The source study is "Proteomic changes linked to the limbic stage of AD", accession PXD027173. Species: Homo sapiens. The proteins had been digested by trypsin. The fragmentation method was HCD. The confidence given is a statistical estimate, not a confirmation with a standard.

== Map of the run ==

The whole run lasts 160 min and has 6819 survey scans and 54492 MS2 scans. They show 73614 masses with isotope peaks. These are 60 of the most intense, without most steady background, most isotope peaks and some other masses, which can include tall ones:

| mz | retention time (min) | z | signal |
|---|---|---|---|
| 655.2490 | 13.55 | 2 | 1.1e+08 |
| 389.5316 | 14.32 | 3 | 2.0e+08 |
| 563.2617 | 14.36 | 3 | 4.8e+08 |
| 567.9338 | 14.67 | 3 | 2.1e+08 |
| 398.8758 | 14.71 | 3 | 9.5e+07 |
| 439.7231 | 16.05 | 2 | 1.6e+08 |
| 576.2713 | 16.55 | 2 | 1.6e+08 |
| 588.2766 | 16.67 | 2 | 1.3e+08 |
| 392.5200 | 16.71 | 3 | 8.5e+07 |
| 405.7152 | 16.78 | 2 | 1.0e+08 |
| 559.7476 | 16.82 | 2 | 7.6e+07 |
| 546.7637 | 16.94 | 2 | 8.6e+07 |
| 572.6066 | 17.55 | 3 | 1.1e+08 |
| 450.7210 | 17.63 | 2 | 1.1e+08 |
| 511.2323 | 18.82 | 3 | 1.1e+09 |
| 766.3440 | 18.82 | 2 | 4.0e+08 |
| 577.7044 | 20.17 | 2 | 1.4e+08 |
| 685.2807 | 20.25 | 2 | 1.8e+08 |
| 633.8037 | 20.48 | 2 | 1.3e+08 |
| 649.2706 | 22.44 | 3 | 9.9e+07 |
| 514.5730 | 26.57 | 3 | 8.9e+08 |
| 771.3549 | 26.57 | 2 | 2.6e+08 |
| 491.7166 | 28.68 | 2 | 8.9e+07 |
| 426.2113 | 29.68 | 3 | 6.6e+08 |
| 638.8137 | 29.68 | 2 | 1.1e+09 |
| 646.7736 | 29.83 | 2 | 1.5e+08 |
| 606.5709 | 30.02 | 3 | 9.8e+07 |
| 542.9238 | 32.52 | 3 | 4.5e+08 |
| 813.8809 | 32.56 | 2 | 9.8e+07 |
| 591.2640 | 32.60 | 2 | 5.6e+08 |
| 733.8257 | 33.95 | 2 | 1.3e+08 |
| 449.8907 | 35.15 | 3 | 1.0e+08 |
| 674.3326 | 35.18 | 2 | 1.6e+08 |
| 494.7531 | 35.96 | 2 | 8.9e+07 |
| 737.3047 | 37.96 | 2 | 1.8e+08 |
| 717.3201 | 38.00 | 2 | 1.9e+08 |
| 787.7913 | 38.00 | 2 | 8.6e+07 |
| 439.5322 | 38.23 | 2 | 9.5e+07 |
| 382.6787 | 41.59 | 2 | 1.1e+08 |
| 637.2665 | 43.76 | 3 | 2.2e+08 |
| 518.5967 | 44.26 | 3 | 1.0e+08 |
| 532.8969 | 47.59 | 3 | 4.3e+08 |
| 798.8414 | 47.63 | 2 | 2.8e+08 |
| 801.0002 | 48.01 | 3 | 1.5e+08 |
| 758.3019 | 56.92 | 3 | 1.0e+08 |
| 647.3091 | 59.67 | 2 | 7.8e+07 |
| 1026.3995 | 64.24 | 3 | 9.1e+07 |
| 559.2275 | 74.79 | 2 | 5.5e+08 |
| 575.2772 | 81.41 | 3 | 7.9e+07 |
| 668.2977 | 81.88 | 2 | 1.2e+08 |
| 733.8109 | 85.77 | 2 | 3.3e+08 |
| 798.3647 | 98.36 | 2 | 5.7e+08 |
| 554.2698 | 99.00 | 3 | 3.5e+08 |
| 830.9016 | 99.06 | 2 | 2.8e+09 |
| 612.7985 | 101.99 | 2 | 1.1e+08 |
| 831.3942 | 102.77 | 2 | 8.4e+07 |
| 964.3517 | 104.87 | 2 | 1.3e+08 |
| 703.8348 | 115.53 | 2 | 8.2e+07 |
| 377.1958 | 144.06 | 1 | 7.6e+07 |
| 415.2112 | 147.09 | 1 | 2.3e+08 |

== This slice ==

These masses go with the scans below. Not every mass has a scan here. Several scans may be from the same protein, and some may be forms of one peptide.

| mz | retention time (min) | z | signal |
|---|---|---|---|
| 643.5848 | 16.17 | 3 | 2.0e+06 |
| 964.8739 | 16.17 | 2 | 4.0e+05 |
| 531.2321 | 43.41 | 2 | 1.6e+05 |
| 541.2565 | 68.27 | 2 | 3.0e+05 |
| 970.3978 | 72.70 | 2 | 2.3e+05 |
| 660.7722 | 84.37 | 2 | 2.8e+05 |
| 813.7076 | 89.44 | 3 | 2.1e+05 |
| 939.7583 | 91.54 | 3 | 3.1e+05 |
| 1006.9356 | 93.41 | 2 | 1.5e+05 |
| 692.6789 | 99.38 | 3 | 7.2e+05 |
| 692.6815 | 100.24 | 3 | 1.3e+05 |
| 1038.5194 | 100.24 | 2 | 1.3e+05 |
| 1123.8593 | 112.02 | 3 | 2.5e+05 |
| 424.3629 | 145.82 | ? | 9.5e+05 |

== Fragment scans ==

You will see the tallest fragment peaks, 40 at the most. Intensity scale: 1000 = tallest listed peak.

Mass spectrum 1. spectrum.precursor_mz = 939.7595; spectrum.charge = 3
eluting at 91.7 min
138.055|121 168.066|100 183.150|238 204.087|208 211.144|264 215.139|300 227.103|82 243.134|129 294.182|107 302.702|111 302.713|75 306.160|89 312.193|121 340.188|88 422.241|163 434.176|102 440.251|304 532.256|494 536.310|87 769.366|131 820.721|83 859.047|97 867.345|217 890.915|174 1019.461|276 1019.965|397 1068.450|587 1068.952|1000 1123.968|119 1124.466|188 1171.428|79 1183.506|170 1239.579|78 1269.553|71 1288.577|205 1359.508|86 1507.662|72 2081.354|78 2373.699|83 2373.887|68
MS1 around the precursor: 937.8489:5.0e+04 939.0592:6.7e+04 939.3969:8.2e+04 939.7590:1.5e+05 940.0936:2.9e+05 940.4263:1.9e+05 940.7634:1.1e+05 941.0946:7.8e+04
Likeliest peptide: ELPLTQPPSAHSSITSGSC[+57.0215]PGT[+79.9663]PEMR, probability 90%
Source protein: Protein TANC2 (TANC2, Q9HCD6)
Annotation: {"183.150": "int LP-CO", "211.144": "int LP", "215.139": "a2", "227.103": "int PE", "243.134": "b2", "306.160": "y2", "312.193": "a3", "340.188": "b3", "434.176": "y7^2+", "440.251": "int PLTQ", "532.256": "y4", "536.310": "b5-H2O", "769.366": "y7-H3PO4", "859.047": "y24^3+", "867.345": "y7", "1019.461": "y20-H3PO4^2+", "1019.965": "y20-H3PO4^2+ iso1", "1068.450": "y20^2+", "1068.952": "y20^2+ iso1", "1123.968": "y21-NH3^2+", "1124.466": "y21-NH3^2+ iso1", "1171.428": "y10", "1359.508": "y12"}

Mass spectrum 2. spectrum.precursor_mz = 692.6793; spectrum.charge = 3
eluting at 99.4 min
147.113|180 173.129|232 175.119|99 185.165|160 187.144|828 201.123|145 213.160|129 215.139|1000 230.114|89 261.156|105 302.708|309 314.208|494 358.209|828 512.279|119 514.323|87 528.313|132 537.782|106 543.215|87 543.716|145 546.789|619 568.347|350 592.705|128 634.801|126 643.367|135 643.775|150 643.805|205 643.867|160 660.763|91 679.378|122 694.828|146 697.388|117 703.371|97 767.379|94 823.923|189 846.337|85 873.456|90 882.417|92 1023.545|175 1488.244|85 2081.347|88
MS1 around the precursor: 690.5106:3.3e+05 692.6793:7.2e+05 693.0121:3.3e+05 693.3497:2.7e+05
Likeliest peptide: TLVLSSSPTS[+79.9663]PTQEPLPGGK, probability 95%
Source protein: Rab-3A-interacting protein (RAB3IP, Q96QF0)
Annotation: {"147.113": "y1", "173.129": "int LS-CO", "185.165": "int LV-CO", "187.144": "a2", "201.123": "int LS", "213.160": "int LV", "215.139": "b2", "230.114": "int TQ", "261.156": "y3", "314.208": "b3", "358.209": "y4", "512.279": "y10^2+", "514.323": "b5", "546.789": "y11-H3PO4^2+", "568.347": "y6", "679.378": "y7-H2O", "694.828": "y13^2+", "697.388": "y7", "1023.545": "y10"}

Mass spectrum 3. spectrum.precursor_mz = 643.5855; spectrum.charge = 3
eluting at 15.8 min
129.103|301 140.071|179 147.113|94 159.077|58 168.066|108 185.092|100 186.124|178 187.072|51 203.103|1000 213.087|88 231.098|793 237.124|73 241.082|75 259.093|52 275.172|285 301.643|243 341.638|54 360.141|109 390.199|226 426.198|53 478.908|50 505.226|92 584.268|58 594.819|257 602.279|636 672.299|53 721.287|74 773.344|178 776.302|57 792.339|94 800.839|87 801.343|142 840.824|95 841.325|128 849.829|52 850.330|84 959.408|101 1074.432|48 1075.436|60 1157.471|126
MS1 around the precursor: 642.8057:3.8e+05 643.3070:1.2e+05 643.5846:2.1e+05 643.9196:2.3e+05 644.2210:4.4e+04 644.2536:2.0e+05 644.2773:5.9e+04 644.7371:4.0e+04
Likeliest peptide: TEEEGKT[+79.9663]DGEGNPDDGAK, probability 99%
Source protein: Sodium channel regulatory subunit beta-2 (SCN2B, O60939)
Annotation: {"129.103": "y1-H2O", "147.113": "y1", "159.077": "int EG-CO", "186.124": "int GK", "187.072": "int EG", "203.103": "a2", "213.087": "b2-H2O", "231.098": "b2", "241.082": "int EE-H2O", "259.093": "int EE", "275.172": "y3", "301.643": "y6^2+", "360.141": "b3", "390.199": "y4", "505.226": "y5", "584.268": "y6-H2O", "602.279": "y6", "721.287": "b14-H3PO4^2+", "773.344": "y8", "776.302": "y15-H2O^2+", "800.839": "y16-H3PO4^2+", "801.343": "y16-H3PO4^2+ iso1", "840.824": "y16-H2O^2+", "841.325": "y16-H2O^2+ iso1", "849.829": "y16^2+", "850.330": "y16^2+ iso1", "959.408": "y10", "1074.432": "y11", "1075.436": "y11 iso1", "1157.471": "y12-H3PO4"}

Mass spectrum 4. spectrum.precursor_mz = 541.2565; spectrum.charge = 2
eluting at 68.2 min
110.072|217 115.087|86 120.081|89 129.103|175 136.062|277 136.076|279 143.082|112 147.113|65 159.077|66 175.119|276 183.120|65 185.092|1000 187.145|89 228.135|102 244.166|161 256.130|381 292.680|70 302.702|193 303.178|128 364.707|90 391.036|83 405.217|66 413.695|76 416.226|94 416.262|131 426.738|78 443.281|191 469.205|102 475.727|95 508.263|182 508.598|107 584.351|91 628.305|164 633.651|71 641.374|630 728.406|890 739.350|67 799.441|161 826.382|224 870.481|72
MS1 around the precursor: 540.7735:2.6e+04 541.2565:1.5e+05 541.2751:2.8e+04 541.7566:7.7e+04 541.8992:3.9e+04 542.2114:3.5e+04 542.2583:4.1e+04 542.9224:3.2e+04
Likeliest peptide: [+42.0106]-AAASGS[+79.9663]VLQR, probability 99%
Source protein: Lysophospholipase-like protein 1 (LYPLAL1, Q5VWZ2)
Annotation: {"115.087": "int AA-CO", "143.082": "int AA", "159.077": "int AS", "175.119": "y1", "185.092": "b2", "228.135": "a3", "256.130": "b3", "292.680": "y5-H3PO4^2+", "303.178": "y2", "364.707": "y7-H3PO4^2+", "413.695": "y7^2+", "416.262": "y3", "469.205": "b6-H3PO4", "475.727": "y9-H2O^2+", "584.351": "y5-H3PO4", "641.374": "y6-H3PO4", "728.406": "y7-H3PO4", "739.350": "y6", "799.441": "y8-H3PO4", "826.382": "y7", "870.481": "y9-H3PO4"}

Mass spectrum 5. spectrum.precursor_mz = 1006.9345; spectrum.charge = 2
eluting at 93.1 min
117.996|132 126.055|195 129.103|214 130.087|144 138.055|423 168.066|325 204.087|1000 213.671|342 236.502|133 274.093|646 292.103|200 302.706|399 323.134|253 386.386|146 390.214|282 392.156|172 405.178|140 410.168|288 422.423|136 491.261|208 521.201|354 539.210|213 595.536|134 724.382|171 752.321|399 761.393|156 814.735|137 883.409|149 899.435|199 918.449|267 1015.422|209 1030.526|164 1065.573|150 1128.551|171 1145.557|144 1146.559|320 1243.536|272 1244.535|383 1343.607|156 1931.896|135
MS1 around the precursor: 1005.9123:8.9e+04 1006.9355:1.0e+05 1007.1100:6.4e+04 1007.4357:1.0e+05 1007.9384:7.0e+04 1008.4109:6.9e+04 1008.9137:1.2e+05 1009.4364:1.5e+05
Likeliest peptide: EPNSENVDISS[+79.9663]GGGVTGWK, probability 50% / EPNSENVDIS[+79.9663]SGGGVTGWK, probability 40%
Source protein: Ras-related protein Rab-10 (RAB10, P61026)
Annotation, assuming the first: {"129.103": "y1-H2O", "130.087": "y1-NH3", "323.134": "b3-H2O", "390.214": "y3", "410.168": "b4-H2O", "491.261": "y4", "539.210": "b5-H2O", "752.321": "b7-H2O", "761.393": "y8", "1015.422": "y10", "1030.526": "y11-H3PO4", "1145.557": "y12-H3PO4", "1243.536": "y12", "1244.535": "y12 iso1"}

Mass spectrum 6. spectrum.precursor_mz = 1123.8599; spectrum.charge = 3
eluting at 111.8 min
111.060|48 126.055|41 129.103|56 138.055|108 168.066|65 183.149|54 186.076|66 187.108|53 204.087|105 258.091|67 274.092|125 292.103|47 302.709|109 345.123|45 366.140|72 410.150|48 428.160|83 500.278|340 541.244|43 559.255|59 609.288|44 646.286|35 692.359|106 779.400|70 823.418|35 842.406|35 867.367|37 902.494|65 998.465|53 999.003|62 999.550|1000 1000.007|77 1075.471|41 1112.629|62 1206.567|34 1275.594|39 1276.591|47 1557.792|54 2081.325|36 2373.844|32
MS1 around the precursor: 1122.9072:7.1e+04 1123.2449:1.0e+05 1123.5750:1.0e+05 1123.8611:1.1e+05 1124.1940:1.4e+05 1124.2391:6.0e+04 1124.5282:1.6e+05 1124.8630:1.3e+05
Likeliest peptide: ISPC[+57.0215]STLTSSTAS[+79.9663]PPASSPC[+57.0215]STLPPISTNATAK, probability 75% / something else, probability 25%
Source protein: Protein TANC2 (TANC2, Q9HCD6), if the peptide is right
Annotation: {"129.103": "y1-H2O", "187.108": "y4-NH3^2+", "258.091": "int PC[+57.0215]", "345.123": "int SPC[+57.0215]", "500.278": "y10^2+", "559.255": "int PC[+57.0215]STL", "646.286": "b6", "692.359": "y7", "779.400": "y15^2+", "842.406": "b8-H2O", "902.494": "y9", "999.003": "y20^2+", "999.550": "y10", "1112.629": "y11", "1206.567": "b12", "1275.594": "b13-H3PO4", "1276.591": "b13-H3PO4 iso1", "1557.792": "y15"}

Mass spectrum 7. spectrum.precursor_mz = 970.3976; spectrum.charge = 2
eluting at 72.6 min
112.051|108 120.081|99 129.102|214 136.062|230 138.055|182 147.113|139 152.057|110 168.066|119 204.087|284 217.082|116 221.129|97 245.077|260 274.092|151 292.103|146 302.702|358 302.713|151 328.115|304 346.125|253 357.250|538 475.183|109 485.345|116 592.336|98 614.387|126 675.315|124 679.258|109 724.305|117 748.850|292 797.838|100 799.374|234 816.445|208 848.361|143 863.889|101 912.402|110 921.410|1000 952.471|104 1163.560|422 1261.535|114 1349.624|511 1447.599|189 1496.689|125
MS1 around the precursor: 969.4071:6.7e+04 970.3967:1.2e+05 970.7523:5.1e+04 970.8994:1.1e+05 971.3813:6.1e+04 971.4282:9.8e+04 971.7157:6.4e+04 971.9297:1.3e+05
Likeliest peptide: DETFGEYS[+79.9663]DSDEKPLK, probability 98%
Source protein: Neural cell adhesion molecule L1-like protein (CHL1, O00533)
Annotation: {"120.081": "imm. F", "129.102": "y1-H2O", "147.113": "y1", "217.082": "a2", "245.077": "b2", "328.115": "b3-H2O", "346.125": "b3", "357.250": "y3", "475.183": "b4-H2O", "485.345": "y4", "614.387": "y5", "675.315": "y12-H3PO4^2+", "679.258": "b6", "724.305": "y12^2+", "748.850": "y13-H3PO4^2+", "797.838": "y13^2+", "799.374": "y14-H3PO4^2+", "816.445": "y7", "848.361": "y14^2+", "863.889": "y15-H3PO4^2+", "921.410": "prec-H3PO4^2+", "1163.560": "y10-H3PO4", "1261.535": "y10", "1349.624": "y12-H3PO4", "1447.599": "y12", "1496.689": "y13-H3PO4"}

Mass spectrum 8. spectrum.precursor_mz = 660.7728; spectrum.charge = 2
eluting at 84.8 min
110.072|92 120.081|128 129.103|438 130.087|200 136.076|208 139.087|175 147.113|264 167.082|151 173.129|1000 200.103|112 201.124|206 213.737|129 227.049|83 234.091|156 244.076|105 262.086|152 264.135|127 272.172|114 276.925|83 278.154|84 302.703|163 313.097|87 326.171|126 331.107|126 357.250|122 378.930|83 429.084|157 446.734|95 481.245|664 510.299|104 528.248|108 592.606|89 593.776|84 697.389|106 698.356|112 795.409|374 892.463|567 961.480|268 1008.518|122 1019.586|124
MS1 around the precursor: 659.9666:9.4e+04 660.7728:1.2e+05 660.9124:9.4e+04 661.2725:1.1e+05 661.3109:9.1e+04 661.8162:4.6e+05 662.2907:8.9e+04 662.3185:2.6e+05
Likeliest peptide: C[+57.0215]TS[+79.9663]PPGLSYMK, probability 99%
Source protein: Protein Shroom2 (SHROOM2, Q13796)
Annotation: {"129.103": "y1-H2O", "130.087": "y1-NH3", "136.076": "imm. Y", "147.113": "y1", "173.129": "int LS-CO", "201.124": "int LS", "234.091": "a2", "244.076": "b2-H2O", "262.086": "b2", "278.154": "y2", "331.107": "b3-H3PO4", "429.084": "b3", "446.734": "y8^2+", "481.245": "y9-H3PO4^2+", "528.248": "y4", "698.356": "y6", "795.409": "y7", "892.463": "y8", "961.480": "y9-H3PO4"}

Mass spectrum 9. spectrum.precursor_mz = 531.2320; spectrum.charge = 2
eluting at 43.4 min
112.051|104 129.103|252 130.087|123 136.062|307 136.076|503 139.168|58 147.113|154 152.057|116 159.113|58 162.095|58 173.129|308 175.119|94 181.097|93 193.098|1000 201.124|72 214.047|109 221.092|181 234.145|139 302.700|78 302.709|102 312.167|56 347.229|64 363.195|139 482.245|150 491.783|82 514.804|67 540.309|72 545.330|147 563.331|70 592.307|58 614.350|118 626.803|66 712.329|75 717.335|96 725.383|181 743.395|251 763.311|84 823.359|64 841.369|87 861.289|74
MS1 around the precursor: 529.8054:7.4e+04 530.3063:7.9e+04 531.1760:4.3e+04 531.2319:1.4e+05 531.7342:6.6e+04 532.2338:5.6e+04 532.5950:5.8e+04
Likeliest peptide: GYES[+79.9663]PTLSK, probability 99%
Source protein: Very large A-kinase anchor protein (CRYBG3, Q68DQ2)
Annotation: {"129.103": "y1-H2O", "130.087": "y1-NH3", "136.076": "imm. Y", "147.113": "y1", "173.129": "int LS-CO", "193.098": "a2", "201.124": "int LS", "221.092": "b2", "234.145": "y2", "347.229": "y3", "482.245": "prec-H3PO4^2+", "545.330": "y5", "614.350": "y6-H3PO4", "712.329": "y6", "743.395": "y7-H3PO4", "823.359": "y7-H2O", "841.369": "y7"}

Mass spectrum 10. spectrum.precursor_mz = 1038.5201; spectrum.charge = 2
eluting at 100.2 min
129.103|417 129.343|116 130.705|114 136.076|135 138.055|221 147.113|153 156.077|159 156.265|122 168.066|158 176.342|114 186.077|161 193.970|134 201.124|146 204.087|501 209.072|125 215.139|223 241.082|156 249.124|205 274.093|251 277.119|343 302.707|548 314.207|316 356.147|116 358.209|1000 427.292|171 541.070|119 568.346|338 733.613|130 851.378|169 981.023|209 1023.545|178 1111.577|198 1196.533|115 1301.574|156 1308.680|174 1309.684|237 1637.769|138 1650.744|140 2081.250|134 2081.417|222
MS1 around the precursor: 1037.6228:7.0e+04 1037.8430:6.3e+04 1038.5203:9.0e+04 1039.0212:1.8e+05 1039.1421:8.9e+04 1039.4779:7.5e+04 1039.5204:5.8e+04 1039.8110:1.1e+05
The same neutral mass as scan 2, in a different charge state. A modification may sit on another residue here, which would move the fragments between the two sites. The peaks in common include that scan's b2, b3, y1, y4, y6 and y10.
Likeliest peptide: TLVLSSS[+79.9663]PTSPTQEPLPGGK, probability 60% / TLVLSS[+79.9663]SPTSPTQEPLPGGK, probability 15% / TLVLS[+79.9663]SSPTSPTQEPLPGGK, probability 10%
Source protein: Rab-3A-interacting protein (RAB3IP, Q96QF0)
Annotation, assuming the first: {"129.103": "y1-H2O", "147.113": "y1", "215.139": "b2", "314.207": "b3", "358.209": "y4", "427.292": "b4", "568.346": "y6", "1023.545": "y10", "1308.680": "y13", "1309.684": "y13 iso1"}

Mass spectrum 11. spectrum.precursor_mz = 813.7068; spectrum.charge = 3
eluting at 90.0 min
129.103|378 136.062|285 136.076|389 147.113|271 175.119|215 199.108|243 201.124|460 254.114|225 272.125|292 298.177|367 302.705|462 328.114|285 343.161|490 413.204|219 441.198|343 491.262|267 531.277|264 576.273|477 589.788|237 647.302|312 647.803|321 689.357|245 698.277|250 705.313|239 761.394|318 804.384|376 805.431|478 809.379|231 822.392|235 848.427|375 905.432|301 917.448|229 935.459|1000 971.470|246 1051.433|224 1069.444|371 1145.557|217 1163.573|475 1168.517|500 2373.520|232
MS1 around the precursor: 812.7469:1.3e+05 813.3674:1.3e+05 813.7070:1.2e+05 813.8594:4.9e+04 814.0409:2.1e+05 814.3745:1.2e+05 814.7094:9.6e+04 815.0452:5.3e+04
Likeliest peptide: TPVKEPN[+0.9840]S[+79.9663]ENVDISSGGGVTGWK, probability 55% / TPVKEPNS[+79.9663]EN[+0.9840]VDISSGGGVTGWK, probability 30%
Source protein: Ras-related protein Rab-10 (RAB10, P61026)
Annotation, assuming the first: {"129.103": "y1-H2O", "147.113": "y1", "199.108": "b2", "298.177": "b3", "343.161": "int ENV", "491.262": "y4", "589.788": "b11-H3PO4^2+", "647.302": "b12-H3PO4^2+", "647.803": "b12-H3PO4^2+ iso1", "761.394": "y8", "848.427": "y9", "917.448": "y10-H2O", "935.459": "y10", "1145.557": "y12-H2O", "1163.573": "y12"}

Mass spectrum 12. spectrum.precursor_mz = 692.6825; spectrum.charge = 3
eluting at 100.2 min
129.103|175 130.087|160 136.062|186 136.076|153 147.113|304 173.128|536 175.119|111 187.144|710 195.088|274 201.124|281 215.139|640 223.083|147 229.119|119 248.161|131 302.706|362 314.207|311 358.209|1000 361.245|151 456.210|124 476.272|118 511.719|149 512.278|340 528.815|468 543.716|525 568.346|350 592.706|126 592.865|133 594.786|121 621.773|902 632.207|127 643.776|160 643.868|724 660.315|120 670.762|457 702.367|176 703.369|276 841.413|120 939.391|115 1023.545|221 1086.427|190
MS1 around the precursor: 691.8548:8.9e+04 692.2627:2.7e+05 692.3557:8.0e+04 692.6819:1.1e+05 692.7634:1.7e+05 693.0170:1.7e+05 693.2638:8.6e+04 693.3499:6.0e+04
Likeliest peptide: TLVLSSS[+79.9663]PTSPTQEPLPGGK, probability 35% / TLVLSSSPTS[+79.9663]PTQEPLPGGK, probability 25% / TLVLS[+79.9663]SSPTSPTQEPLPGGK, probability 10% / TLVLSS[+79.9663]SPTSPTQEPLPGGK, probability 10% / something else, probability 20%
Source protein: Rab-3A-interacting protein (RAB3IP, Q96QF0)
Annotation, assuming the first: {"129.103": "y1-H2O", "130.087": "y1-NH3", "147.113": "y1", "187.144": "a2", "215.139": "b2", "314.207": "b3", "358.209": "y4", "456.210": "int PTQE", "512.278": "y10^2+", "568.346": "y6", "1023.545": "y10"}

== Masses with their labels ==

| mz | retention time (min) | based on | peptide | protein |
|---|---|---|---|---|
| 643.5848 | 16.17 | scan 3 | TEEEGKT[+79.9663]DGEGNPDDGAK | SCN2B |
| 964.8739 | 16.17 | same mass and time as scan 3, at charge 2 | TEEEGKT[+79.9663]DGEGNPDDGAK | SCN2B |
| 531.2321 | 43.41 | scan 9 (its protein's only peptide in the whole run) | GYES[+79.9663]PTLSK | CRYBG3 (rests on one peptide) |
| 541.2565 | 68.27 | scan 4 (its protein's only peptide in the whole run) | [+42.0106]-AAASGS[+79.9663]VLQR | LYPLAL1 (rests on one peptide) |
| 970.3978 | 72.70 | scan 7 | DETFGEYS[+79.9663]DSDEKPLK | CHL1 |
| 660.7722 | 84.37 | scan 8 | C[+57.0215]TS[+79.9663]PPGLSYMK | SHROOM2 |
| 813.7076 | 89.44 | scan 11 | TPVKEPN[+0.9840]S[+79.9663]ENVDISSGGGVTGWK (uncertain) | RAB10 |
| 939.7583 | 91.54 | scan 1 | ELPLTQPPSAHSSITSGSC[+57.0215]PGT[+79.9663]PEMR | TANC2 |
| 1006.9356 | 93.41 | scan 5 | EPNSENVDISS[+79.9663]GGGVTGWK (site uncertain) | RAB10 |
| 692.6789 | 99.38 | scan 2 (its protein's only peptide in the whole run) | TLVLSSSPTS[+79.9663]PTQEPLPGGK | RAB3IP (rests on one peptide) |
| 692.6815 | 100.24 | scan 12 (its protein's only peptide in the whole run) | TLVLSSS[+79.9663]PTSPTQEPLPGGK (site uncertain) | RAB3IP (rests on one peptide) |
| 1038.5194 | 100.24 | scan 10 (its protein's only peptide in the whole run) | TLVLSSS[+79.9663]PTSPTQEPLPGGK (site uncertain) | RAB3IP (rests on one peptide) |
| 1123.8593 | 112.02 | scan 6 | ISPC[+57.0215]STLTSSTAS[+79.9663]PPASSPC[+57.0215]STLPPISTNATAK (uncertain) | TANC2, if the peptide is right |
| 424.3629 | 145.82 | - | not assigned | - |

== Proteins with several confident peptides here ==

- Scans 5 and 11: 2 peptides of Ras-related protein Rab-10 (RAB10, P61026). These scans cover residues 174-196 of its 200 residues.